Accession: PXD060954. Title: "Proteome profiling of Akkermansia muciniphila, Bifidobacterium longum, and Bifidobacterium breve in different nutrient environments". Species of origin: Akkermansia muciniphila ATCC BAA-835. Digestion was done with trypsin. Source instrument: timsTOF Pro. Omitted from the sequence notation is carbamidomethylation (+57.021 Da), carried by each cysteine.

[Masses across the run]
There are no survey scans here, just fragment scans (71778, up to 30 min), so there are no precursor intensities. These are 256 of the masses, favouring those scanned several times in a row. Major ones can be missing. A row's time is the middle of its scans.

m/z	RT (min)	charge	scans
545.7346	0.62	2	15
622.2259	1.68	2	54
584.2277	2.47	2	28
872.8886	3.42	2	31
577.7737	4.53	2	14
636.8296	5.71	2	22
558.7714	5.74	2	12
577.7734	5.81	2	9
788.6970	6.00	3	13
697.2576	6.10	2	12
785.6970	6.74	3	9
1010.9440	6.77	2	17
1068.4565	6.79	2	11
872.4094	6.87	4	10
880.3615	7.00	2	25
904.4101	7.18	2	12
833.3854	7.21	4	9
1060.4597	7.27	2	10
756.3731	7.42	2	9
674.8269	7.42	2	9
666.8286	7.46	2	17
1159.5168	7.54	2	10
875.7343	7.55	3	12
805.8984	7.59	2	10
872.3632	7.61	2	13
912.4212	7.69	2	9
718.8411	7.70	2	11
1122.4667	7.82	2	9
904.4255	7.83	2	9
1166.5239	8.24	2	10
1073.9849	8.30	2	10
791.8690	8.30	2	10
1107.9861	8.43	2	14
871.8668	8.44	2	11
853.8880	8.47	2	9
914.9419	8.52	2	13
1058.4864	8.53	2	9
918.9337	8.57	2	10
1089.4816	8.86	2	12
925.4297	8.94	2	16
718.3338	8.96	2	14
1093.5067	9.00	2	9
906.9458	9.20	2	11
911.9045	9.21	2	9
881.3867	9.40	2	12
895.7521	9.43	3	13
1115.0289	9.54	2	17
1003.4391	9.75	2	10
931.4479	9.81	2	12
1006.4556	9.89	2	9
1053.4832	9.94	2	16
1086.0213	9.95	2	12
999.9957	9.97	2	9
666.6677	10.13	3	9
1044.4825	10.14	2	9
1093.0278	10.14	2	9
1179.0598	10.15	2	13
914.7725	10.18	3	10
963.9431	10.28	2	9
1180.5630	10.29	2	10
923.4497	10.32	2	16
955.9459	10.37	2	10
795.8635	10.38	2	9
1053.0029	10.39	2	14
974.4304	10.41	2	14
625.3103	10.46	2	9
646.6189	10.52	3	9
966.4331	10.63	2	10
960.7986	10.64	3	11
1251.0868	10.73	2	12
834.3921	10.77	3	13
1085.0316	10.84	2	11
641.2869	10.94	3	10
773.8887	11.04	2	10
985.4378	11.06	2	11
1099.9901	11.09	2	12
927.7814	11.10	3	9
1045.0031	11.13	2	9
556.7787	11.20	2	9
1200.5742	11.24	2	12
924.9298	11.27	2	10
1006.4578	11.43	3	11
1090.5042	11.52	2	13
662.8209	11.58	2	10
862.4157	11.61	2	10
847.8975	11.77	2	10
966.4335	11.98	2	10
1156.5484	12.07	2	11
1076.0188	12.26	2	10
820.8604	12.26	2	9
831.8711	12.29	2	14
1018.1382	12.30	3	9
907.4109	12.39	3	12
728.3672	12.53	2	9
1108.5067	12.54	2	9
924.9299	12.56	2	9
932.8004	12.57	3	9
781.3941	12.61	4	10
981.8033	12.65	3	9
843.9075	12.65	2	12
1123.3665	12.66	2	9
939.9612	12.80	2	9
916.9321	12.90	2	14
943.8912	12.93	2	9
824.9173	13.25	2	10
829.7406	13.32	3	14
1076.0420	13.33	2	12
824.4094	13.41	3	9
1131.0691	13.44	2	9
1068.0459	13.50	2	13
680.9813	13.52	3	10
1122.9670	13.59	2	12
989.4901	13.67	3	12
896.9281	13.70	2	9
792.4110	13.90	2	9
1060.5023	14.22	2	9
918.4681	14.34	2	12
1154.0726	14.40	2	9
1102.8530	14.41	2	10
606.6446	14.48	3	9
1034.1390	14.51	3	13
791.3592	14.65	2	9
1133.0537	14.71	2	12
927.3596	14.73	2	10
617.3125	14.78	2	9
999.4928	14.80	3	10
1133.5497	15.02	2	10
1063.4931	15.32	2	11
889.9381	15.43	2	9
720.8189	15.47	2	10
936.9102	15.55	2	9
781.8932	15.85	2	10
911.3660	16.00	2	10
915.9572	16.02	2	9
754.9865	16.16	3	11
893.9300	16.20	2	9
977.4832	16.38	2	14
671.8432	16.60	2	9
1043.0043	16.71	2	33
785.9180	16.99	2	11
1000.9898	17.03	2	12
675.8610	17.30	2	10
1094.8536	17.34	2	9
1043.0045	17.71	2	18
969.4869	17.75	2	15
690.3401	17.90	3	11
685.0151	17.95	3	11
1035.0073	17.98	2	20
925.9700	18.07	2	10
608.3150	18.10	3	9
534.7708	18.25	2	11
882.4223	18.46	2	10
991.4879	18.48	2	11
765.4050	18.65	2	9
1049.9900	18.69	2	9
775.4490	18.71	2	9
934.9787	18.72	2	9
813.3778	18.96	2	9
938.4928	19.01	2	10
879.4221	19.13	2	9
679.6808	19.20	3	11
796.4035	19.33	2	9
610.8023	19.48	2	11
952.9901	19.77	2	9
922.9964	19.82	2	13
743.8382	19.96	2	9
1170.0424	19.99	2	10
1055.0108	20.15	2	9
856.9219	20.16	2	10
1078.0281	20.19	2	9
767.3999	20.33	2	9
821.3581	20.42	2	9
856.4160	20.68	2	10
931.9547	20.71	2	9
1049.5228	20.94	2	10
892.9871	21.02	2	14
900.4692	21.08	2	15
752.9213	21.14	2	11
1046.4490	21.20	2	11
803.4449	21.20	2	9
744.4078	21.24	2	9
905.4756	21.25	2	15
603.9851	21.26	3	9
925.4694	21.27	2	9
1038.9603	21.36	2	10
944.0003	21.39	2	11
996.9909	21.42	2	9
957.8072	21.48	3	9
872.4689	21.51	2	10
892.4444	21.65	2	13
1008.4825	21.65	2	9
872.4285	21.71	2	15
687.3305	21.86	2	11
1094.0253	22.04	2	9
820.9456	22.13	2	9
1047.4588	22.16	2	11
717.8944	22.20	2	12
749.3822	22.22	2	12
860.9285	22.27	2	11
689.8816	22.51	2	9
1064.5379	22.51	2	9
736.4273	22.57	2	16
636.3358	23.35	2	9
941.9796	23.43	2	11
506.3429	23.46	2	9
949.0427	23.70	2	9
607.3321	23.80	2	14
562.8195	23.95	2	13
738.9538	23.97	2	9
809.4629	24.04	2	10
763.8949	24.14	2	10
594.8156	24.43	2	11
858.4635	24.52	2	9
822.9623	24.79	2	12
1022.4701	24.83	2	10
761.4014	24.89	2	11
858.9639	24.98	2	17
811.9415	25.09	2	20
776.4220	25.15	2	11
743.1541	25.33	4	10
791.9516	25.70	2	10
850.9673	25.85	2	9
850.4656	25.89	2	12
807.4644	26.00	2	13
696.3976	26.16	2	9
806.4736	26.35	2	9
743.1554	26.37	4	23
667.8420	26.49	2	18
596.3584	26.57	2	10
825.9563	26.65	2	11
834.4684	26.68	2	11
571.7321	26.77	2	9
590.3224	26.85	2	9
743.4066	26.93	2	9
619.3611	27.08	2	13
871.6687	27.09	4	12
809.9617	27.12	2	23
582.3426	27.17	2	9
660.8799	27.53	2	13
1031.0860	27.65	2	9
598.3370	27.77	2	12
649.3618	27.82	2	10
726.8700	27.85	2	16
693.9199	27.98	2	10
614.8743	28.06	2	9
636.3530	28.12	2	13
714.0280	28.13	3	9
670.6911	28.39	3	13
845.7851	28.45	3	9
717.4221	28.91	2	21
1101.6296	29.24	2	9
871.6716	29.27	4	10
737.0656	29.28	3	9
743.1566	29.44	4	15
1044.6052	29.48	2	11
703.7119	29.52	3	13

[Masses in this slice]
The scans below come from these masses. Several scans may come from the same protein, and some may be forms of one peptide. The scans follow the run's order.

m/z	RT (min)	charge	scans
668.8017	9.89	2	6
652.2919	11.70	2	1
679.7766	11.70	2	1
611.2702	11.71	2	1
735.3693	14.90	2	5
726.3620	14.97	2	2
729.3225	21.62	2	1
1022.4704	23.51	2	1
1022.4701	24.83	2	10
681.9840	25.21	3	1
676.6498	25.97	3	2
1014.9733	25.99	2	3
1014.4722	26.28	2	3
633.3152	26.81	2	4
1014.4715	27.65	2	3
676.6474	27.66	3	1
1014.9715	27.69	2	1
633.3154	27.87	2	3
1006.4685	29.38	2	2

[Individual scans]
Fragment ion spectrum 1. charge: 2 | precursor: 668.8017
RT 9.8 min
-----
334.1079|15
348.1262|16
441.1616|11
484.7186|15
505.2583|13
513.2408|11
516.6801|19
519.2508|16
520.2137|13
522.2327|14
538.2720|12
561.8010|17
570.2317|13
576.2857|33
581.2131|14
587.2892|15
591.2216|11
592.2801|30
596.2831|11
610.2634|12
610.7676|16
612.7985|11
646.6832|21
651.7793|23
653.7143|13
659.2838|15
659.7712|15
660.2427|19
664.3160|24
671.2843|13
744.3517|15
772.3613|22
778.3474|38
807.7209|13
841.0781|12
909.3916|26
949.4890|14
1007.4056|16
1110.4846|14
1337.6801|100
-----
Marked peaks:
592.2801 → y_5
778.3474 → y_7
909.3916 → y_8
610.2634 → y_11-18^2
610.7676 → y_11-18^2 isotope
Proposed peptides:
1. VQAEMDAAM[+15.9949]QAR (prob. 0.65)
2. VQAEM[+15.9949]DAAMQAR (prob. 0.25)
The doubt is over which residue is modified.
From: Mucin-associated surface protein (MASP) (Amuc_0866, B2UQG4)

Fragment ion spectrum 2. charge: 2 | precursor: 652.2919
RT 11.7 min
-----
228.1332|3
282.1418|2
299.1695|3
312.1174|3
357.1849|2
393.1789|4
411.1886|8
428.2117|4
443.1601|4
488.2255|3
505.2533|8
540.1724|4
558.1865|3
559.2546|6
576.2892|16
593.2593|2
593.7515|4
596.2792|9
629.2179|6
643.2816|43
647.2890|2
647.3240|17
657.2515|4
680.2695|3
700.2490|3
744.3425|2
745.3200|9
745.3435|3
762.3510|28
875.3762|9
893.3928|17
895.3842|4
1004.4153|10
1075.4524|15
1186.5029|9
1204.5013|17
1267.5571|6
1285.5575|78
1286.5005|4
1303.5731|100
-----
Marked peaks: none made
Proposed peptides: unassigned

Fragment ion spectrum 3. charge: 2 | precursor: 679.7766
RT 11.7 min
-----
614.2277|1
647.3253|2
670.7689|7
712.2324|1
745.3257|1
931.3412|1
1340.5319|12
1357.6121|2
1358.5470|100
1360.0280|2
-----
Marked peaks:
647.3253 → y_6
931.3412 → y_8
712.2324 → b_6
670.7689 → precursor-18^2
1358.5470 → precursor
Proposed peptides:
1. VQAEMDAAMQAR and a calcium ion in place of two protons (+37.947 Da), position not fixed by the fragments (prob. 0.40)
2. something unlisted (prob. 0.60)
From: Mucin-associated surface protein (MASP) (Amuc_0866, B2UQG4), if the peptide is right

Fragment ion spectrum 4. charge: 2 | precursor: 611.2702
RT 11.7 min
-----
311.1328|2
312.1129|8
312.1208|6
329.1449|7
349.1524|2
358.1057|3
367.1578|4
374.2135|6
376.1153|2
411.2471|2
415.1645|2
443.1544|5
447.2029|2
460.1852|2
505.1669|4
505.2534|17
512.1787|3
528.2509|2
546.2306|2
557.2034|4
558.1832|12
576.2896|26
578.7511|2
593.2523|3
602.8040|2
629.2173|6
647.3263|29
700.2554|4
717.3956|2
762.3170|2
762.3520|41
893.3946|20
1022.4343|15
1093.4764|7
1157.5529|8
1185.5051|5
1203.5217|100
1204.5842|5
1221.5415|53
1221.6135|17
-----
Marked peaks:
374.2135 → y_3
505.2534 → y_4
576.2896 → y_5
647.3263 → y_6
762.3520 → y_7
893.3946 → y_8
447.2029 → y_8^2
1022.4343 → y_9
1093.4764 → y_10
329.1449 → b_3
460.1852 → b_4
311.1328 → b_3-18
312.1208 → b_3-17
443.1544 → b_4-17
557.2034 → b_5-18
558.1832 → b_5-17
629.2173 → b_6-17
700.2554 → b_7-17
358.1057 → internal-EMD-18
376.1153 → internal-EMD
Proposed peptides:
1. QAEMDAAMQAR (prob. 0.99)
From: Mucin-associated surface protein (MASP) (Amuc_0866, B2UQG4)

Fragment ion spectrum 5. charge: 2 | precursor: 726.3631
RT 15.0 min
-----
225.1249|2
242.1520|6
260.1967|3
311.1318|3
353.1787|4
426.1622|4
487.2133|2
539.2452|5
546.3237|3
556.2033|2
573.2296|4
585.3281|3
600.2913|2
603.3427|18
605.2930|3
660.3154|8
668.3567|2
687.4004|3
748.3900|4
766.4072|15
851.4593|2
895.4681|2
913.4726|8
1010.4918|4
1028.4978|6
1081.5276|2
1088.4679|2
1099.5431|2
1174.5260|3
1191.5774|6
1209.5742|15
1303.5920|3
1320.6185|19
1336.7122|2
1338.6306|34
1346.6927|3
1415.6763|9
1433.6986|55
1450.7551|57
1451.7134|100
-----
Marked peaks:
260.1967 → y_2
546.3237 → y_5
603.3427 → y_6
766.4072 → y_7
913.4726 → y_8
1028.4978 → y_9
1099.5431 → y_10
1338.6306 → y_12
225.1249 → b_2
353.1787 → b_3
539.2452 → b_5
585.3281 → y_6-18
748.3900 → y_7-18
895.4681 → y_8-18
1010.4918 → y_9-18
1081.5276 → y_10-18
1209.5742 → y_11-18
605.2930 → y_11-18^2
1320.6185 → y_12-18
1174.5260 → b_11-18
1451.7134 → precursor
311.1318 → internal-Q[-17.0265]QA
426.1622 → internal-DFY
Proposed peptides:
1. LQ[-17.0265]QADFYGSQALK (prob. 0.40)
2. LQQ[-17.0265]ADFYGSQALK (prob. 0.35)
3. something unlisted (prob. 0.25)
The doubt is over which residue is modified.
From: Mucin-associated surface protein (MASP) (Amuc_0866, B2UQG4), if the peptide is right

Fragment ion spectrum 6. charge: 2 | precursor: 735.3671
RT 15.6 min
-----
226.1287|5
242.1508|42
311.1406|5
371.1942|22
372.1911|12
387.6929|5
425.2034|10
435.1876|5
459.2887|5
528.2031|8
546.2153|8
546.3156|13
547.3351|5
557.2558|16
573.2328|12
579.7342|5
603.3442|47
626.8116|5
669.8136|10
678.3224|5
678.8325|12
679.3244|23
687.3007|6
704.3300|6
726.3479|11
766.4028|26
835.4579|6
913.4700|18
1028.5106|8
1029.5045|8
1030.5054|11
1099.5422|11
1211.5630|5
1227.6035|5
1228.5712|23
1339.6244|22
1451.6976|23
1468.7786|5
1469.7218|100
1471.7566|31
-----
Marked peaks:
459.2887 → y_4
546.3156 → y_5
603.3442 → y_6
766.4028 → y_7
913.4700 → y_8
1028.5106 → y_9
1099.5422 → y_10
1228.5712 → y_11
678.8325 → y_12^2
242.1508 → b_2
371.1942 → b_3
557.2558 → b_5
704.3300 → b_6
1211.5630 → y_11-17
1339.6244 → y_12-17
669.8136 → y_12-18^2
425.2034 → b_4-17
687.3007 → b_6-17
726.3479 → precursor-18^2
1469.7218 → precursor
311.1406 → internal-FY
Proposed peptides:
1. LQQ[+0.9840]ADFYGSQALK (prob. 0.98)
From: Mucin-associated surface protein (MASP) (Amuc_0866, B2UQG4)

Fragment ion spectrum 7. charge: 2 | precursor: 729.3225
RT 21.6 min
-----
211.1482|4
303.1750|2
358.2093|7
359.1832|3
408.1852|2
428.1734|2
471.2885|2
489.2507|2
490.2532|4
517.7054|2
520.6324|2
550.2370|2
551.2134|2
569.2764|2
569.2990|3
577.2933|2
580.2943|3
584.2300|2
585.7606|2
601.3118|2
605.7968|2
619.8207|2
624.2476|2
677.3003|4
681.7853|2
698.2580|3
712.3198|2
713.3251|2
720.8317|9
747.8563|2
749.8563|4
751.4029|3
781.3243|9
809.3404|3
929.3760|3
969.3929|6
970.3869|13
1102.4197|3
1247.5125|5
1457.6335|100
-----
Marked peaks:
303.1750 → y_2
781.3243 → y_6
969.3929 → y_8
1247.5125 → y_10
624.2476 → y_10^2
211.1482 → b_2
358.2093 → b_3
489.2507 → b_4
677.3003 → b_6
1457.6335 → precursor
Proposed peptides:
1. PIFMGMMTDMQR (prob. 0.75)
2. something unlisted (prob. 0.25)
From: Mucin-associated surface protein (MASP) (Amuc_0866, B2UQG4), if the peptide is right

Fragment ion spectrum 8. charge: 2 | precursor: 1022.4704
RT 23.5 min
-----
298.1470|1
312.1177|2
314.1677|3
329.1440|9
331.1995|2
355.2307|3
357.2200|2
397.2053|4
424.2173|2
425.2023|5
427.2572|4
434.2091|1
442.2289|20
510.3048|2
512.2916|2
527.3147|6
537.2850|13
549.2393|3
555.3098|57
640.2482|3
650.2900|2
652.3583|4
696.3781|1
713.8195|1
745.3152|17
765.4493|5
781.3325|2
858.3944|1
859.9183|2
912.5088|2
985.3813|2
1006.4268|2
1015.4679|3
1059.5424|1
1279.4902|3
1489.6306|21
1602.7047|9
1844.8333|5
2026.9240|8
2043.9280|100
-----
Marked peaks:
549.2393 → y_4
650.2900 → y_5
781.3325 → y_6
985.3813 → y_8
1279.4902 → y_10
640.2482 → y_10^2
1489.6306 → y_12
745.3152 → y_12^2
1602.7047 → y_13
858.3944 → y_14^2
1844.8333 → y_15
329.1440 → b_3
442.2289 → b_4
555.3098 → b_5
652.3583 → b_6
765.4493 → b_7
912.5088 → b_8
1059.5424 → b_9
312.1177 → b_3-17
424.2173 → b_4-18
425.2023 → b_4-17
527.3147 → a_5
2043.9280 → precursor
314.1677 → internal-AEL
Proposed peptides:
1. QAELLPIFM[+15.9949]GM[+15.9949]MTDMQR (prob. 0.95)
From: Mucin-associated surface protein (MASP) (Amuc_0866, B2UQG4)

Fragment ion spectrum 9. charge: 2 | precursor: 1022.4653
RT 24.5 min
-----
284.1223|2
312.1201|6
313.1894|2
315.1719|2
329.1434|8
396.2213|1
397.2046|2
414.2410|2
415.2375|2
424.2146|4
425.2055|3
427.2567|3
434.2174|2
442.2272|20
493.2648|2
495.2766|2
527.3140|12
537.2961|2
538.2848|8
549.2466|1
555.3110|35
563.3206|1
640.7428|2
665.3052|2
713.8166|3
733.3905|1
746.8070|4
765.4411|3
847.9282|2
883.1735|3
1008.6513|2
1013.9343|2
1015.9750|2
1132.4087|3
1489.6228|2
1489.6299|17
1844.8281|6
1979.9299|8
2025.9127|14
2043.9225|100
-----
Same precursor as scan 8. Shared peaks include that scan's b_3, b_4, b_5, b_7, y_4, y_12 and y_15.
Marked peaks:
434.2174 → y_3
549.2466 → y_4
1132.4087 → y_9
1489.6299 → y_12
1844.8281 → y_15
329.1434 → b_3
442.2272 → b_4
555.3110 → b_5
765.4411 → b_7
312.1201 → b_3-17
424.2146 → b_4-18
425.2055 → b_4-17
537.2961 → b_5-18
538.2848 → b_5-17
527.3140 → a_5
1013.9343 → precursor-17^2
2043.9225 → precursor
Proposed peptides:
1. QAELLPIFM[+15.9949]GM[+15.9949]MTDMQR (prob. 0.50)
2. QAELLPIFM[+15.9949]GMM[+15.9949]TDMQR (prob. 0.35)
3. QAELLPIFMGM[+15.9949]M[+15.9949]TDMQR (prob. 0.10)
The doubt is over which residue is modified.
From: Mucin-associated surface protein (MASP) (Amuc_0866, B2UQG4)

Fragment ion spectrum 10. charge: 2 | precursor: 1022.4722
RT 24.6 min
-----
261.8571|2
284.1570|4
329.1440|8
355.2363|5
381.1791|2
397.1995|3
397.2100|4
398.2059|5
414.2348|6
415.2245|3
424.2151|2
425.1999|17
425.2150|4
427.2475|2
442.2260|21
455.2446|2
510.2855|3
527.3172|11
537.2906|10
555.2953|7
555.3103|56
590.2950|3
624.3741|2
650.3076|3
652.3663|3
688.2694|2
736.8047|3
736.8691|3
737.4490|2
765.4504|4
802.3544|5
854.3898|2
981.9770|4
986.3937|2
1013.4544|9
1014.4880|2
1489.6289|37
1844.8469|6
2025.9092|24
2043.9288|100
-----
Marked peaks:
1489.6289 → y_12
1844.8469 → y_15
329.1440 → b_3
442.2260 → b_4
555.3103 → b_5
652.3663 → b_6
765.4504 → b_7
688.2694 → y_11-17^2
736.8047 → y_12-17^2
424.2151 → b_4-18
425.1999 → b_4-17
414.2348 → a_4
527.3172 → a_5
624.3741 → a_6
1013.4544 → precursor-18^2
2043.9288 → precursor
Proposed peptides:
1. QAELLPIFM[+15.9949]GM[+15.9949]MTDMQR (prob. 0.25)
2. QAELLPIFM[+15.9949]GMMTDM[+15.9949]QR (prob. 0.25)
3. QAELLPIFM[+15.9949]GMM[+15.9949]TDMQR (prob. 0.20)
4. QAELLPIFMGM[+15.9949]MTDM[+15.9949]QR (prob. 0.05)
5. something unlisted (prob. 0.25)
The doubt is over which residue is modified.
From: Mucin-associated surface protein (MASP) (Amuc_0866, B2UQG4), if the peptide is right

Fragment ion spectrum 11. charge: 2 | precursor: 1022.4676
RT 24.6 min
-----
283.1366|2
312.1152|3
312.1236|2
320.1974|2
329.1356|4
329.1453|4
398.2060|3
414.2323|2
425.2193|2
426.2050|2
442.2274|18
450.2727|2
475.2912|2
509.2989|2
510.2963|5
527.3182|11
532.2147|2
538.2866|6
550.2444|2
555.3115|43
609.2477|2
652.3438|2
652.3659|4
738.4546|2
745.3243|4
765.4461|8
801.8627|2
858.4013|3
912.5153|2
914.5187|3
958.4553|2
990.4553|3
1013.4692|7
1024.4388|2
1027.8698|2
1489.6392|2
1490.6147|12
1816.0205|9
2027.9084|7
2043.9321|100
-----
Marked peaks:
1489.6392 → y_12
745.3243 → y_12^2
801.8627 → y_13^2
858.4013 → y_14^2
958.4553 → y_16^2
329.1453 → b_3
442.2274 → b_4
555.3115 → b_5
652.3659 → b_6
765.4461 → b_7
912.5153 → b_8
532.2147 → y_4-17
312.1152 → b_3-17
538.2866 → b_5-17
414.2323 → a_4
527.3182 → a_5
1013.4692 → precursor-18^2
2043.9321 → precursor
Proposed peptides:
1. QAELLPIFM[+15.9949]GM[+15.9949]MTDMQR (prob. 0.45)
2. QAELLPIFM[+15.9949]GMM[+15.9949]TDMQR (prob. 0.25)
3. QAELLPIFM[+15.9949]GMMTDM[+15.9949]QR (prob. 0.10)
4. QAELLPIFMGM[+15.9949]M[+15.9949]TDMQR (prob. 0.05)
5. something unlisted (prob. 0.15)
The doubt is over which residue is modified.
From: Mucin-associated surface protein (MASP) (Amuc_0866, B2UQG4)

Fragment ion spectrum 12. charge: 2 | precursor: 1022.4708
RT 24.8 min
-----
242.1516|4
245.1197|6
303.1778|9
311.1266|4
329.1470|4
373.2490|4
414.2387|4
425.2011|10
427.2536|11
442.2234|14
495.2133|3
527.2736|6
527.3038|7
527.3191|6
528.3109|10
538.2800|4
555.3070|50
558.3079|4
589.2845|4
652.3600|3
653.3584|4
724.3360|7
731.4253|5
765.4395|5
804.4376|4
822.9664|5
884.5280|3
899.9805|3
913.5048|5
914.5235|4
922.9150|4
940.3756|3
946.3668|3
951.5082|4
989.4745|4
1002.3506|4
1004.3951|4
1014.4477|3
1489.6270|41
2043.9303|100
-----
Marked peaks:
303.1778 → y_2
1489.6270 → y_12
922.9150 → y_15^2
329.1470 → b_3
442.2234 → b_4
555.3070 → b_5
652.3600 → b_6
765.4395 → b_7
311.1266 → b_3-18
425.2011 → b_4-17
538.2800 → b_5-17
427.2536 → internal-AELL
Proposed peptides:
1. QAELLPIFM[+15.9949]GM[+15.9949]MTDMQR (prob. 0.30)
2. QAELLPIFM[+15.9949]GMM[+15.9949]TDMQR (prob. 0.25)
3. QAELLPIFM[+15.9949]GMMTDM[+15.9949]QR (prob. 0.15)
4. QAELLPIFMGM[+15.9949]M[+15.9949]TDMQR (prob. 0.05)
5. something unlisted (prob. 0.25)
The doubt is over which residue is modified.
From: Mucin-associated surface protein (MASP) (Amuc_0866, B2UQG4), if the peptide is right

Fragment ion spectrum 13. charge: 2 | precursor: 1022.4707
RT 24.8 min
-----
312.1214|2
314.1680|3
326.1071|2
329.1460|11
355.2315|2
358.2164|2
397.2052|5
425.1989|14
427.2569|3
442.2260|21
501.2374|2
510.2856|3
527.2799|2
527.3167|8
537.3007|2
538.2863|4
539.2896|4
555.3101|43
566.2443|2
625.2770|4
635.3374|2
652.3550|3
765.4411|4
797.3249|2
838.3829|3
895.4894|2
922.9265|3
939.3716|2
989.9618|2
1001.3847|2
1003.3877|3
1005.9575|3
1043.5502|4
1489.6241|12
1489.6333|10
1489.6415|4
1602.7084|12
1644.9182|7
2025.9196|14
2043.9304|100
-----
The same precursor as scan 8. A modification may sit on another residue here, which would move the fragments between the two sites. Shared peaks include that scan's b_3, b_4, b_5, b_6, b_7, y_12 and y_13.
Marked peaks:
797.3249 → y_6
1001.3847 → y_8
1489.6333 → y_12
1602.7084 → y_13
922.9265 → y_15^2
329.1460 → b_3
442.2260 → b_4
555.3101 → b_5
652.3550 → b_6
765.4411 → b_7
1043.5502 → b_9
501.2374 → y_4-64
312.1214 → b_3-17
425.1989 → b_4-17
537.3007 → b_5-18
538.2863 → b_5-17
635.3374 → b_6-17
895.4894 → b_8-17
527.3167 → a_5
2043.9304 → precursor
314.1680 → internal-AEL
427.2569 → internal-AELL
Proposed peptides:
1. QAELLPIFMGM[+15.9949]MTDM[+15.9949]QR (prob. 0.50)
2. QAELLPIFMGM[+15.9949]M[+15.9949]TDMQR (prob. 0.45)
The doubt is over which residue is modified.
From: Mucin-associated surface protein (MASP) (Amuc_0866, B2UQG4)

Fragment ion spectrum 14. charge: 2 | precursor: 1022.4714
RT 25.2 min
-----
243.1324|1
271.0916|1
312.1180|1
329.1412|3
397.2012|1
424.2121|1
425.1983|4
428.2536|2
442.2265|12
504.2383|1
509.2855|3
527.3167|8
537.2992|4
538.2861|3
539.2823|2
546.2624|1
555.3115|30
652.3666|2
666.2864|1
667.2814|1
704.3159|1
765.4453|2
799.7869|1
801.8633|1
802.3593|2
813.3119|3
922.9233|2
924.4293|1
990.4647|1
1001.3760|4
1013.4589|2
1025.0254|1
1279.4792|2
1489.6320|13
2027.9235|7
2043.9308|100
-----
The same precursor as scan 8, but 2 min later. A modification may sit on another residue here, which would move the fragments between the two sites. The peaks in common include scan 8's b_3, b_4, b_5, b_6, b_7, y_10 and y_12.
Marked peaks:
666.2864 → y_5
813.3119 → y_6
1001.3760 → y_8
1279.4792 → y_10
1489.6320 → y_12
801.8633 → y_13^2
922.9233 → y_15^2
329.1412 → b_3
442.2265 → b_4
555.3115 → b_5
652.3666 → b_6
765.4453 → b_7
312.1180 → b_3-17
424.2121 → b_4-18
425.1983 → b_4-17
537.2992 → b_5-18
538.2861 → b_5-17
527.3167 → a_5
990.4647 → precursor-64^2
1013.4589 → precursor-18^2
2043.9308 → precursor
802.3593 → y_13^2 isotope
Proposed peptides:
1. QAELLPIFMGMM[+15.9949]TDM[+15.9949]QR (prob. 0.85)
2. QAELLPIFMGM[+15.9949]MTDM[+15.9949]QR (prob. 0.10)
The doubt is over which residue is modified.
From: Mucin-associated surface protein (MASP) (Amuc_0866, B2UQG4)

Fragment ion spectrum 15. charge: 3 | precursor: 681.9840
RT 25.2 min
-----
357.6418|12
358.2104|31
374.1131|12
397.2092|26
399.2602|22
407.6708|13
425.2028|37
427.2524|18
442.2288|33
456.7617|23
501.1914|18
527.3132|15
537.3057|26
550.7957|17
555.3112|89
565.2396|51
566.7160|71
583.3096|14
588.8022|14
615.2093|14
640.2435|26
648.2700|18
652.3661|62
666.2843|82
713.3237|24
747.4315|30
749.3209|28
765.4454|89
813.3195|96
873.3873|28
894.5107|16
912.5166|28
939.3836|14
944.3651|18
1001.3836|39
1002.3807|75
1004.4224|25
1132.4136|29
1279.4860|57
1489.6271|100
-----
The same neutral mass as scan 14, at another charge and at about the same time. Recurring here: scan 14's b_5, b_6, b_7, y_5, y_6, y_8, y_10 and y_12.
Marked peaks:
565.2396 → y_4
666.2843 → y_5
813.3195 → y_6
944.3651 → y_7
1001.3836 → y_8
501.1914 → y_8^2
1132.4136 → y_9
566.7160 → y_9^2
1279.4860 → y_10
640.2435 → y_10^2
1489.6271 → y_12
442.2288 → b_4
555.3112 → b_5
652.3661 → b_6
765.4454 → b_7
912.5166 → b_8
648.2700 → y_5-18
749.3209 → y_6-64
425.2028 → b_4-17
537.3057 → b_5-18
747.4315 → b_7-18
894.5107 → b_8-18
527.3132 → a_5
358.2104 → internal-PIF
427.2524 → internal-AELL
Proposed peptides:
1. QAELLPIFMGMM[+15.9949]TDM[+15.9949]QR (prob. 0.98)
From: Mucin-associated surface protein (MASP) (Amuc_0866, B2UQG4)

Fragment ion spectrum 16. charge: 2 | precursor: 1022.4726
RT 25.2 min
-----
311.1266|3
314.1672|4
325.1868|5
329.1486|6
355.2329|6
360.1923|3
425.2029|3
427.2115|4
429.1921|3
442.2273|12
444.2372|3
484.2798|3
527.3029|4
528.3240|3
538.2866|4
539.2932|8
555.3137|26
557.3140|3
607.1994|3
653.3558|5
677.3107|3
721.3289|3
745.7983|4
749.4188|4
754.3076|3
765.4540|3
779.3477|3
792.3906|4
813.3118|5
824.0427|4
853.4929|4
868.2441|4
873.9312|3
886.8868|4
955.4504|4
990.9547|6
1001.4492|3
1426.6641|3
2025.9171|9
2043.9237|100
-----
Marked peaks:
329.1486 → b_3
442.2273 → b_4
555.3137 → b_5
765.4540 → b_7
425.2029 → b_4-17
538.2866 → b_5-17
Proposed peptides:
1. QAELLPIFM[+15.9949]GM[+15.9949]MTDMQR (prob. 0.25)
2. QAELLPIFMGMM[+15.9949]TDM[+15.9949]QR (prob. 0.20)
3. QAELLPIFM[+15.9949]GMM[+15.9949]TDMQR (prob. 0.20)
4. QAELLPIFM[+15.9949]GMMTDM[+15.9949]QR (prob. 0.15)
5. something unlisted (prob. 0.20)
The doubt is over which residue is modified.
From: Mucin-associated surface protein (MASP) (Amuc_0866, B2UQG4), if the peptide is right

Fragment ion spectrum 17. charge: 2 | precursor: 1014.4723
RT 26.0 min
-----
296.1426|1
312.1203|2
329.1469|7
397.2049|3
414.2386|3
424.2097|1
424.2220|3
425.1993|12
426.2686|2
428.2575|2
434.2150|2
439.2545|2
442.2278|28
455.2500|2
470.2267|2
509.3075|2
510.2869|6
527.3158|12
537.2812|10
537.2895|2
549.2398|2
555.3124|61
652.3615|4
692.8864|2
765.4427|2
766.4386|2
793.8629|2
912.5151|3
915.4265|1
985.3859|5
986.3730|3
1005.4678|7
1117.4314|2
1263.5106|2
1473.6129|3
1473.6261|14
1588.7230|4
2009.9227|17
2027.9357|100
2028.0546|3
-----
Relative to scan 8, this peptide measures about 16.00 Da lighter. Recurring here: scan 8's b_3, b_4, b_5, b_6, b_7, b_8, y_4 and y_8. Shifted by that mass: that scan's y_10 to 1263.5106, y_12 to 1473.6261.
Marked peaks:
434.2150 → y_3
549.2398 → y_4
985.3859 → y_8
1263.5106 → y_10
1473.6261 → y_12
793.8629 → y_13^2
329.1469 → b_3
442.2278 → b_4
555.3124 → b_5
652.3615 → b_6
765.4427 → b_7
912.5151 → b_8
312.1203 → b_3-17
424.2220 → b_4-18
425.1993 → b_4-17
527.3158 → a_5
1005.4678 → precursor-18^2
2027.9357 → precursor
Proposed peptides:
1. QAELLPIFMGM[+15.9949]MTDMQR (prob. 0.60)
2. QAELLPIFMGMM[+15.9949]TDMQR (prob. 0.40)
The doubt is over which residue is modified.
From: Mucin-associated surface protein (MASP) (Amuc_0866, B2UQG4)

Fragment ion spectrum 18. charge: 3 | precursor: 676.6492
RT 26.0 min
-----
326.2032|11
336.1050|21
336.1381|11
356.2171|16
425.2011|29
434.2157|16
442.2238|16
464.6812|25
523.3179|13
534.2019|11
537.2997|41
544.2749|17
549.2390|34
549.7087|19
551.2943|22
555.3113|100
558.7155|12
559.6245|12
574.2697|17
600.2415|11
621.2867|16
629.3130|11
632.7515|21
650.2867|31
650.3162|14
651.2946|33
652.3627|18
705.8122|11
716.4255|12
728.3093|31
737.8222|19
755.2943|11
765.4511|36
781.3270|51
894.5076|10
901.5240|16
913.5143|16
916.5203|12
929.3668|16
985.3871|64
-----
Compared with scan 8, the neutral mass is about 16.00 Da lighter. Recurring here: that scan's b_4, b_5, b_6, b_7, y_4, y_5, y_6 and y_8.
Marked peaks:
434.2157 → y_3
549.2390 → y_4
650.2867 → y_5
781.3270 → y_6
464.6812 → y_7^2
985.3871 → y_8
558.7155 → y_9^2
442.2238 → b_4
555.3113 → b_5
652.3627 → b_6
765.4511 → b_7
549.7087 → y_9-18^2
728.3093 → y_12-18^2
425.2011 → b_4-17
537.2997 → b_5-18
894.5076 → b_8-18
336.1050 → internal-MGM[+15.9949]
336.1381 → internal-FMG
356.2171 → internal-ELL
Proposed peptides:
1. QAELLPIFMGM[+15.9949]MTDMQR (prob. 0.95)
From: Mucin-associated surface protein (MASP) (Amuc_0866, B2UQG4)

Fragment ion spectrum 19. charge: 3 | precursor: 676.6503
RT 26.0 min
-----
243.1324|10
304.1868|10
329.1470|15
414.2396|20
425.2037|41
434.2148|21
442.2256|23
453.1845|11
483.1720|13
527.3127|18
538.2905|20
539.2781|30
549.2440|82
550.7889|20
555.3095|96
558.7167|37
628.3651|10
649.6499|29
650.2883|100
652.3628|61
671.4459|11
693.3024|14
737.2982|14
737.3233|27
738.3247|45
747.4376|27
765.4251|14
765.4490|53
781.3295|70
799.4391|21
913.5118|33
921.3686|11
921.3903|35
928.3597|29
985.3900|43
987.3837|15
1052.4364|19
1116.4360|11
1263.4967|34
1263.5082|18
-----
Same precursor as scan 18 and at about the same time. Recurring here: that scan's b_6, b_7, y_3, y_4, y_5, y_6, y_8 and y_9^2.
Marked peaks:
434.2148 → y_3
549.2440 → y_4
650.2883 → y_5
781.3295 → y_6
928.3597 → y_7
985.3900 → y_8
1116.4360 → y_9
558.7167 → y_9^2
1263.4967 → y_10
737.3233 → y_12^2
329.1470 → b_3
442.2256 → b_4
555.3095 → b_5
652.3628 → b_6
765.4490 → b_7
921.3903 → y_8-64
425.2037 → b_4-17
538.2905 → b_5-17
747.4376 → b_7-18
527.3127 → a_5
243.1324 → internal-EL
483.1720 → internal-FMGM[+15.9949]
693.3024 → internal-PIFMGM[+15.9949]
Proposed peptides:
1. QAELLPIFMGM[+15.9949]MTDMQR (prob. 0.98)
From: Mucin-associated surface protein (MASP) (Amuc_0866, B2UQG4)

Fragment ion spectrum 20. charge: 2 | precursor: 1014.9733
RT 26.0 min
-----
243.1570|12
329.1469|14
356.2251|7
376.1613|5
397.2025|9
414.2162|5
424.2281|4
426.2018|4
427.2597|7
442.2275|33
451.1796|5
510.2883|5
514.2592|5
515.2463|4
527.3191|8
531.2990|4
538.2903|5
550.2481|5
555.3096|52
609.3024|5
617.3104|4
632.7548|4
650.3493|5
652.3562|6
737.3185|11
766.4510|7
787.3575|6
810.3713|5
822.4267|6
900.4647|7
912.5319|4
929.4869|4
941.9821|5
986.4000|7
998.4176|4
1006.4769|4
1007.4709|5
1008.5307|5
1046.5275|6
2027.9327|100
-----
Marked peaks: none made
Proposed peptides: unidentified

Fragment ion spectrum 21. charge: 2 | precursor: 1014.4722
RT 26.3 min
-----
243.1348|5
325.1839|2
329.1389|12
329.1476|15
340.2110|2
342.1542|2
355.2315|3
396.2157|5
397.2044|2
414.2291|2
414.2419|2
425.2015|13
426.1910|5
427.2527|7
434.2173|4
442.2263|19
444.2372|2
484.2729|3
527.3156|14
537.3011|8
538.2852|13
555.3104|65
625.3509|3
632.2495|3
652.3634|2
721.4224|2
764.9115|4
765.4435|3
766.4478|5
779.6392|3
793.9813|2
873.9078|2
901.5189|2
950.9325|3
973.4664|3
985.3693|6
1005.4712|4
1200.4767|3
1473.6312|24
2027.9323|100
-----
Marked peaks:
434.2173 → y_3
632.2495 → y_10^2
1473.6312 → y_12
329.1476 → b_3
442.2263 → b_4
555.3104 → b_5
652.3634 → b_6
765.4435 → b_7
425.2015 → b_4-17
537.3011 → b_5-18
538.2852 → b_5-17
527.3156 → a_5
1005.4712 → precursor-18^2
2027.9323 → precursor
243.1348 → internal-EL
427.2527 → internal-AELL
Proposed peptides:
1. QAELLPIFMGM[+15.9949]MTDMQR (prob. 0.40)
2. QAELLPIFMGMM[+15.9949]TDMQR (prob. 0.35)
3. QAELLPIFM[+15.9949]GMMTDMQR (prob. 0.10)
The doubt is over which residue is modified.
From: Mucin-associated surface protein (MASP) (Amuc_0866, B2UQG4)

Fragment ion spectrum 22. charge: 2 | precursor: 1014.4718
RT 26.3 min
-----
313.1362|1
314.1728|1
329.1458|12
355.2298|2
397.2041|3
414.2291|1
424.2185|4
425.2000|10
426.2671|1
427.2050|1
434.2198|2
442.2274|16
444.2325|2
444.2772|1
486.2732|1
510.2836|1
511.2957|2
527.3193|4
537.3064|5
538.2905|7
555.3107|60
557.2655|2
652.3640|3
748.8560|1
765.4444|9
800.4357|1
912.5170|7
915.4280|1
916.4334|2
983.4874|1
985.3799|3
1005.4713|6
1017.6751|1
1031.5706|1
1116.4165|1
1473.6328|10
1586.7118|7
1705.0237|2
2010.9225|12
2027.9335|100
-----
Same neutral mass as scan 19, at another charge and at about the same time. Shared peaks include scan 19's b_3, b_4, b_5, b_6, b_7, y_3, y_8 and y_9.
Marked peaks:
434.2198 → y_3
985.3799 → y_8
1116.4165 → y_9
1473.6328 → y_12
1586.7118 → y_13
329.1458 → b_3
442.2274 → b_4
555.3107 → b_5
652.3640 → b_6
765.4444 → b_7
912.5170 → b_8
424.2185 → b_4-18
425.2000 → b_4-17
537.3064 → b_5-18
538.2905 → b_5-17
527.3193 → a_5
1005.4713 → precursor-18^2
2027.9335 → precursor
Proposed peptides:
1. QAELLPIFMGM[+15.9949]MTDMQR (prob. 0.55)
2. QAELLPIFMGMM[+15.9949]TDMQR (prob. 0.35)
3. QAELLPIFM[+15.9949]GMMTDMQR (prob. 0.05)
The doubt is over which residue is modified.
From: Mucin-associated surface protein (MASP) (Amuc_0866, B2UQG4)

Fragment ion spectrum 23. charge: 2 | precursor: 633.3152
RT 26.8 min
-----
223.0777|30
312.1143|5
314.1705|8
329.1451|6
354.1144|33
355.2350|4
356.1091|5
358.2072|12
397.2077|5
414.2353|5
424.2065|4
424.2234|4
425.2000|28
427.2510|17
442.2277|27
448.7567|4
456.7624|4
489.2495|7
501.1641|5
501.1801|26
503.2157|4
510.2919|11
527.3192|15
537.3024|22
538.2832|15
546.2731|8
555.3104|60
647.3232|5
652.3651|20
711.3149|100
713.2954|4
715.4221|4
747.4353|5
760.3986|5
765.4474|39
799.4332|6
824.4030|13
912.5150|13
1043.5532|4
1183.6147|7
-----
Relative to scan 18, this peptide measures about 762.31 Da lighter. Recurring here: that scan's b_4, b_5, b_6 and b_7. Moved by the same mass: scan 18's y_8 to 223.0777 (y_2 here).
Marked peaks:
223.0777 → y_2
354.1144 → y_3
501.1801 → y_4
711.3149 → y_6
824.4030 → y_7
329.1451 → b_3
442.2277 → b_4
555.3104 → b_5
652.3651 → b_6
765.4474 → b_7
912.5150 → b_8
1043.5532 → b_9
647.3232 → y_6-64
760.3986 → y_7-64
312.1143 → b_3-17
424.2234 → b_4-18
425.2000 → b_4-17
537.3024 → b_5-18
538.2832 → b_5-17
747.4353 → b_7-18
414.2353 → a_4
527.3192 → a_5
314.1705 → internal-AEL
427.2510 → internal-AELL
489.2495 → internal-PIFM
546.2731 → internal-PIFMG
Proposed peptides:
1. QAELLPIFMGM[+15.9949] (prob. 0.95)
From: Mucin-associated surface protein (MASP) (Amuc_0866, B2UQG4)

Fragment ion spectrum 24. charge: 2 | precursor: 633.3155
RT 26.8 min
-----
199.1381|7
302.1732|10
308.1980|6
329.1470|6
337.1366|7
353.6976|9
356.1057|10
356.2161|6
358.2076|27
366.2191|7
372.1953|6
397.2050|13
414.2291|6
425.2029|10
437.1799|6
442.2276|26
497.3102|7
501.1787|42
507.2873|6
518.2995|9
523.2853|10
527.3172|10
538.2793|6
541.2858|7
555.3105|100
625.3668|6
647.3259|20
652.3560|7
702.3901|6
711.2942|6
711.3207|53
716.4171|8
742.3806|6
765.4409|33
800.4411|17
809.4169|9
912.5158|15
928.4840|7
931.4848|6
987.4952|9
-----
The same precursor as scan 23 and at about the same time. A modification may sit on another residue here, which would move the fragments between the two sites. Recurring here: scan 23's b_3, b_4, b_5, b_6, b_7, b_8, y_4 and y_6.
Marked peaks:
501.1787 → y_4
711.3207 → y_6
329.1470 → b_3
442.2276 → b_4
555.3105 → b_5
652.3560 → b_6
765.4409 → b_7
912.5158 → b_8
437.1799 → y_4-64
425.2029 → b_4-17
538.2793 → b_5-17
527.3172 → a_5
356.2161 → internal-ELL
358.2076 → internal-PIF
Proposed peptides:
1. QAELLPIFM[+15.9949]GM (prob. 0.80)
2. QAELLPIFMGM[+15.9949] (prob. 0.15)
The doubt is over which residue is modified.
From: Mucin-associated surface protein (MASP) (Amuc_0866, B2UQG4)

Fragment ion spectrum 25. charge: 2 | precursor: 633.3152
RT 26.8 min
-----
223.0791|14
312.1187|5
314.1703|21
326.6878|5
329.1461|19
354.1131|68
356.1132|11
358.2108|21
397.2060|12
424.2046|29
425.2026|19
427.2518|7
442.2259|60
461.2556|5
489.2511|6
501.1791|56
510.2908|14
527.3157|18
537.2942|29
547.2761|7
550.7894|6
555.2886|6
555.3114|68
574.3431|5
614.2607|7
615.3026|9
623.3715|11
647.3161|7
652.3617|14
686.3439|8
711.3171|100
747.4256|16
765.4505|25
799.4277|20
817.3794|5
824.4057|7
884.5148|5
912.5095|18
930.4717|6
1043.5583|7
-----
Same precursor as scan 23 and at about the same time. Shared peaks include that scan's b_7, b_8, b_9, y_2, y_3, y_4, y_6 and y_7.
Marked peaks:
223.0791 → y_2
354.1131 → y_3
501.1791 → y_4
614.2607 → y_5
711.3171 → y_6
824.4057 → y_7
329.1461 → b_3
442.2259 → b_4
555.3114 → b_5
652.3617 → b_6
765.4505 → b_7
912.5095 → b_8
1043.5583 → b_9
647.3161 → y_6-64
312.1187 → b_3-17
425.2026 → b_4-17
537.2942 → b_5-18
747.4256 → b_7-18
527.3157 → a_5
884.5148 → a_8
314.1703 → internal-AEL
358.2108 → internal-PIF
427.2518 → internal-AELL
489.2511 → internal-PIFM
Proposed peptides:
1. QAELLPIFMGM[+15.9949] (prob. 0.95)
From: Mucin-associated surface protein (MASP) (Amuc_0866, B2UQG4)

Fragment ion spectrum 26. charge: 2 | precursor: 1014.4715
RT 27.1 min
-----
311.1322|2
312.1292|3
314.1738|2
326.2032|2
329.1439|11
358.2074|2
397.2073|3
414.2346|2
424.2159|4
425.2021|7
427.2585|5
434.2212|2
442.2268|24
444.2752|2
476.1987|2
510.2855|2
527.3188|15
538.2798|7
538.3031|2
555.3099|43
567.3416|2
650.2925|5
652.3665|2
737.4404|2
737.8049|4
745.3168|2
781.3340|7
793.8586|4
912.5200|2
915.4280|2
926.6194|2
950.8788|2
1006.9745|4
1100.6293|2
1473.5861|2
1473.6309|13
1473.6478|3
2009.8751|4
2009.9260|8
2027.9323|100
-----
The same neutral mass as scan 19, at another charge. A modification may sit on another residue here, which would move the fragments between the two sites. Recurring here: scan 19's b_3, b_4, b_5, b_6, y_3, y_5 and y_6.
Marked peaks:
434.2212 → y_3
650.2925 → y_5
781.3340 → y_6
1473.6309 → y_12
793.8586 → y_13^2
329.1439 → b_3
442.2268 → b_4
555.3099 → b_5
652.3665 → b_6
912.5200 → b_8
476.1987 → y_8-18^2
311.1322 → b_3-18
424.2159 → b_4-18
425.2021 → b_4-17
538.2798 → b_5-17
414.2346 → a_4
527.3188 → a_5
2027.9323 → precursor
Proposed peptides:
1. QAELLPIFM[+15.9949]GMMTDMQR (prob. 0.85)
2. QAELLPIFMGM[+15.9949]MTDMQR (prob. 0.10)
The doubt is over which residue is modified.
From: Mucin-associated surface protein (MASP) (Amuc_0866, B2UQG4)

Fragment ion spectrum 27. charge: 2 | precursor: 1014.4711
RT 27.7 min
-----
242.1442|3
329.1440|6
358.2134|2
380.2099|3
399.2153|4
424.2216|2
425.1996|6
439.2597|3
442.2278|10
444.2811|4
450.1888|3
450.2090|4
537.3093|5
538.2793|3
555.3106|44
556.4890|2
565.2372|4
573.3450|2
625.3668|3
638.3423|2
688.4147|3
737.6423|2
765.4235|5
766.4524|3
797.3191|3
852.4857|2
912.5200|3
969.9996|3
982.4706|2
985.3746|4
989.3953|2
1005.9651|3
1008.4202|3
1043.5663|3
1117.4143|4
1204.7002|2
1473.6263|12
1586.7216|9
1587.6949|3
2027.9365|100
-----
Same precursor as scan 26. A modification may sit on another residue here, which would move the fragments between the two sites. The peaks in common include that scan's b_3, b_4, b_5, b_8 and y_12.
Marked peaks:
450.2090 → y_3
565.2372 → y_4
797.3191 → y_6
985.3746 → y_8
1473.6263 → y_12
1586.7216 → y_13
329.1440 → b_3
442.2278 → b_4
555.3106 → b_5
912.5200 → b_8
1043.5663 → b_9
424.2216 → b_4-18
425.1996 → b_4-17
537.3093 → b_5-18
538.2793 → b_5-17
982.4706 → precursor-64^2
1005.9651 → precursor-17^2
2027.9365 → precursor
358.2134 → internal-PIF
Proposed peptides:
1. QAELLPIFMGMMTDM[+15.9949]QR (prob. 0.99)
From: Mucin-associated surface protein (MASP) (Amuc_0866, B2UQG4)

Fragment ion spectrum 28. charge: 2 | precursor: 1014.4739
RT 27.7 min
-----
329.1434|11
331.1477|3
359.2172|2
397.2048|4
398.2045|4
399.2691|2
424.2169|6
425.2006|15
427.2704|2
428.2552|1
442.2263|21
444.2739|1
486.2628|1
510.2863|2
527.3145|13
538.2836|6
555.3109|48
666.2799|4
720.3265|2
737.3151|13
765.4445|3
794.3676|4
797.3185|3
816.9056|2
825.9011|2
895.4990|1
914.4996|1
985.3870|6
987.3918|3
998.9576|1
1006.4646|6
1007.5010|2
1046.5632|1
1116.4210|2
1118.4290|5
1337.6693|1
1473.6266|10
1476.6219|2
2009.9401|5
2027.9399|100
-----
The same neutral mass as scan 19, at another charge, but 2 min later. A modification may sit on another residue here, which would move the fragments between the two sites. Shared peaks include that scan's b_3, b_4, b_5, b_7, y_8, y_9 and y_12^2.
Marked peaks:
666.2799 → y_5
797.3185 → y_6
985.3870 → y_8
1116.4210 → y_9
1473.6266 → y_12
737.3151 → y_12^2
329.1434 → b_3
442.2263 → b_4
555.3109 → b_5
765.4445 → b_7
424.2169 → b_4-18
425.2006 → b_4-17
538.2836 → b_5-17
527.3145 → a_5
Proposed peptides:
1. QAELLPIFMGMMTDM[+15.9949]QR (prob. 0.90)
2. QAELLPIFMGMM[+15.9949]TDMQR (prob. 0.05)
The doubt is over which residue is modified.
From: Mucin-associated surface protein (MASP) (Amuc_0866, B2UQG4)

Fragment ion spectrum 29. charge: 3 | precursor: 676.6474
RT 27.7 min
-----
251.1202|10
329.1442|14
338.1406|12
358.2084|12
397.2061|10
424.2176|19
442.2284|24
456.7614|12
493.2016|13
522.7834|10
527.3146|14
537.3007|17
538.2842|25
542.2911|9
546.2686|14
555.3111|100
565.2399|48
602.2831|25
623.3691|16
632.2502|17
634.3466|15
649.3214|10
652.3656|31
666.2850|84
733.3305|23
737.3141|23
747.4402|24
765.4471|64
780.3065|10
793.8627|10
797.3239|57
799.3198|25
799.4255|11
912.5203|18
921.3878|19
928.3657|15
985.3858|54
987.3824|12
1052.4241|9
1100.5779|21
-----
The same precursor as scan 18, but 2 min later. A modification may sit on another residue here, which would move the fragments between the two sites. Recurring here: that scan's b_4, b_5, b_6, b_7 and y_8.
Marked peaks:
565.2399 → y_4
666.2850 → y_5
797.3239 → y_6
928.3657 → y_7
985.3858 → y_8
493.2016 → y_8^2
632.2502 → y_10^2
737.3141 → y_12^2
793.8627 → y_13^2
329.1442 → b_3
442.2284 → b_4
555.3111 → b_5
652.3656 → b_6
765.4471 → b_7
912.5203 → b_8
1100.5779 → b_10
602.2831 → y_5-64
733.3305 → y_6-64
780.3065 → y_6-17
921.3878 → y_8-64
1052.4241 → y_9-64
424.2176 → b_4-18
537.3007 → b_5-18
538.2842 → b_5-17
747.4402 → b_7-18
527.3146 → a_5
358.2084 → internal-PIF
546.2686 → internal-PIFMG
Proposed peptides:
1. QAELLPIFMGMMTDM[+15.9949]QR (prob. 0.99)
From: Mucin-associated surface protein (MASP) (Amuc_0866, B2UQG4)

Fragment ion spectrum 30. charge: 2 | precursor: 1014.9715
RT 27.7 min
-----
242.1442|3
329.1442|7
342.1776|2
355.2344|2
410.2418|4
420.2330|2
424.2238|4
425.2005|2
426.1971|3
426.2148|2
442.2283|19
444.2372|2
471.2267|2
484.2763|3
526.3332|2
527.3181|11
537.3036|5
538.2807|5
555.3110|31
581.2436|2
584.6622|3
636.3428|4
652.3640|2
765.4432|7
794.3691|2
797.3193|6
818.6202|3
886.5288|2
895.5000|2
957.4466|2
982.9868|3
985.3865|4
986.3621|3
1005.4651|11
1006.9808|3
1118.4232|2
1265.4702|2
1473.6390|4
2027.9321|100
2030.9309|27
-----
Marked peaks:
797.3193 → y_6
985.3865 → y_8
1473.6390 → y_12
329.1442 → b_3
442.2283 → b_4
555.3110 → b_5
652.3640 → b_6
765.4432 → b_7
425.2005 → b_4-17
537.3036 → b_5-18
538.2807 → b_5-17
527.3181 → a_5
1005.4651 → precursor-18^2
2027.9321 → precursor
Proposed peptides:
1. QAELLPIFMGMMTDM[+15.9949]QR with an M+1 precursor (prob. 0.55)
2. QAELLPIFMGMM[+15.9949]TDMQR with an M+1 precursor (prob. 0.30)
3. something unlisted (prob. 0.15)
The doubt is over which residue is modified.
From: Mucin-associated surface protein (MASP) (Amuc_0866, B2UQG4)

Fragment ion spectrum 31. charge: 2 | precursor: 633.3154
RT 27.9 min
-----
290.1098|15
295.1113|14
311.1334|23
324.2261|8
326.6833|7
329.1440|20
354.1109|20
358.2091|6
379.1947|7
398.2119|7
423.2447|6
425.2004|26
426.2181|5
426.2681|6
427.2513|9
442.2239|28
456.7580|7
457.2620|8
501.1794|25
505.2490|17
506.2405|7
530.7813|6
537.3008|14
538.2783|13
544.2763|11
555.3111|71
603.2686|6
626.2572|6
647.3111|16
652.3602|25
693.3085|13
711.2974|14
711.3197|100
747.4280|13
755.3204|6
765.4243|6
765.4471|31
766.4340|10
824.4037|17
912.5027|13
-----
Same precursor as scan 23. A modification may sit on another residue here, which would move the fragments between the two sites. The peaks in common include that scan's b_5, b_6, b_7, b_8, y_3, y_4, y_6 and y_7.
Marked peaks:
354.1109 → y_3
501.1794 → y_4
711.3197 → y_6
824.4037 → y_7
329.1440 → b_3
442.2239 → b_4
555.3111 → b_5
652.3602 → b_6
765.4471 → b_7
912.5027 → b_8
311.1334 → b_3-18
425.2004 → b_4-17
537.3008 → b_5-18
538.2783 → b_5-17
747.4280 → b_7-18
295.1113 → internal-FM[+15.9949]
324.2261 → internal-LLP
358.2091 → internal-PIF
427.2513 → internal-AELL
Proposed peptides:
1. QAELLPIFM[+15.9949]GM (prob. 0.90)
2. QAELLPIFMGM[+15.9949] (prob. 0.10)
The doubt is over which residue is modified.
From: Mucin-associated surface protein (MASP) (Amuc_0866, B2UQG4)

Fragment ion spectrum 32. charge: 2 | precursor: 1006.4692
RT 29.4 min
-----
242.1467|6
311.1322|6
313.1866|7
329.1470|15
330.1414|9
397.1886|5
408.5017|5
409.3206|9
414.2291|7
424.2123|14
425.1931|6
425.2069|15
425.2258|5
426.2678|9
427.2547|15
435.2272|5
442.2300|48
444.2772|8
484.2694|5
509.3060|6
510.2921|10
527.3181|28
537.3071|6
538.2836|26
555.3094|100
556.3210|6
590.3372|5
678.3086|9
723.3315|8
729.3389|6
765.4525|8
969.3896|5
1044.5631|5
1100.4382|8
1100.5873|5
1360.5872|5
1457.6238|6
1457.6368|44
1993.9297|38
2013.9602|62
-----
Relative to scan 29, the neutral mass is about 16.00 Da lighter. Recurring here: scan 29's b_3, b_4, b_5, b_7 and b_10. Shifted by that mass: scan 29's y_8 to 969.3896.
Marked peaks:
969.3896 → y_8
1100.4382 → y_9
1360.5872 → y_11
1457.6368 → y_12
329.1470 → b_3
442.2300 → b_4
555.3094 → b_5
765.4525 → b_7
1100.5873 → b_10
311.1322 → b_3-18
424.2123 → b_4-18
425.2069 → b_4-17
537.3071 → b_5-18
538.2836 → b_5-17
527.3181 → a_5
427.2547 → internal-AELL
Proposed peptides:
1. QAELLPIFMGMMTDMQR (prob. 0.90)
From: Mucin-associated surface protein (MASP) (Amuc_0866, B2UQG4)

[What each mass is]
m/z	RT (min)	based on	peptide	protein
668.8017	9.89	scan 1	VQAEMDAAM[+15.9949]QAR (site uncertain)	Mucin-associated surface protein (MASP) (B2UQG4)
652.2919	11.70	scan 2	not assigned	-
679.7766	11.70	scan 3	VQAEMDAAMQAR with a calcium ion in place of two protons (+37.947 Da); the site is not settled (only a guess)	Mucin-associated surface protein (MASP) (B2UQG4), if the peptide is right
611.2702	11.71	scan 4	QAEMDAAMQAR	Mucin-associated surface protein (MASP) (B2UQG4)
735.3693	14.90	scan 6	LQQ[+0.9840]ADFYGSQALK	Mucin-associated surface protein (MASP) (B2UQG4)
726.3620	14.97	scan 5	LQ[-17.0265]QADFYGSQALK (only a guess)	Mucin-associated surface protein (MASP) (B2UQG4), if the peptide is right
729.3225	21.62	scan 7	PIFMGMMTDMQR (uncertain)	Mucin-associated surface protein (MASP) (B2UQG4), if the peptide is right
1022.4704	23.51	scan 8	QAELLPIFM[+15.9949]GM[+15.9949]MTDMQR	Mucin-associated surface protein (MASP) (B2UQG4)
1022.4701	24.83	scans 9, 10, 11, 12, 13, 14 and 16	QAELLPIFMGMM[+15.9949]TDM[+15.9949]QR (site uncertain)	Mucin-associated surface protein (MASP) (B2UQG4)
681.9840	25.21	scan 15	QAELLPIFMGMM[+15.9949]TDM[+15.9949]QR	Mucin-associated surface protein (MASP) (B2UQG4)
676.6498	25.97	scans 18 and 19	QAELLPIFMGM[+15.9949]MTDMQR	Mucin-associated surface protein (MASP) (B2UQG4)
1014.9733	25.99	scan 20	not assigned	-
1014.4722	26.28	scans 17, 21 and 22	QAELLPIFMGM[+15.9949]MTDMQR (site uncertain)	Mucin-associated surface protein (MASP) (B2UQG4)
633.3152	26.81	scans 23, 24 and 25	QAELLPIFMGM[+15.9949]	Mucin-associated surface protein (MASP) (B2UQG4)
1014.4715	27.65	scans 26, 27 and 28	QAELLPIFMGMMTDM[+15.9949]QR	Mucin-associated surface protein (MASP) (B2UQG4)
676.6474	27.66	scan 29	QAELLPIFMGMMTDM[+15.9949]QR	Mucin-associated surface protein (MASP) (B2UQG4)
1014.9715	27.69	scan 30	QAELLPIFMGMMTDM[+15.9949]QR with an M+1 precursor (site uncertain)	Mucin-associated surface protein (MASP) (B2UQG4)
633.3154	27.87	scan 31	QAELLPIFM[+15.9949]GM (site uncertain)	Mucin-associated surface protein (MASP) (B2UQG4)
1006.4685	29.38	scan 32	QAELLPIFMGMMTDMQR	Mucin-associated surface protein (MASP) (B2UQG4)

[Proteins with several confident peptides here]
- Scans 1, 4, 6, 8, 9, 11, 13, 14, 15, 17, 18, 19, 21, 22, 23, 24, 25, 26, 27, 28, 29, 30, 31 and 32: 5 peptides of Mucin-associated surface protein (MASP) (Amuc_0866, B2UQG4). These scans cover residues 108-149 of its 191 residues. Scans 3, 5, 7, 10, 12 and 16 may belong here too.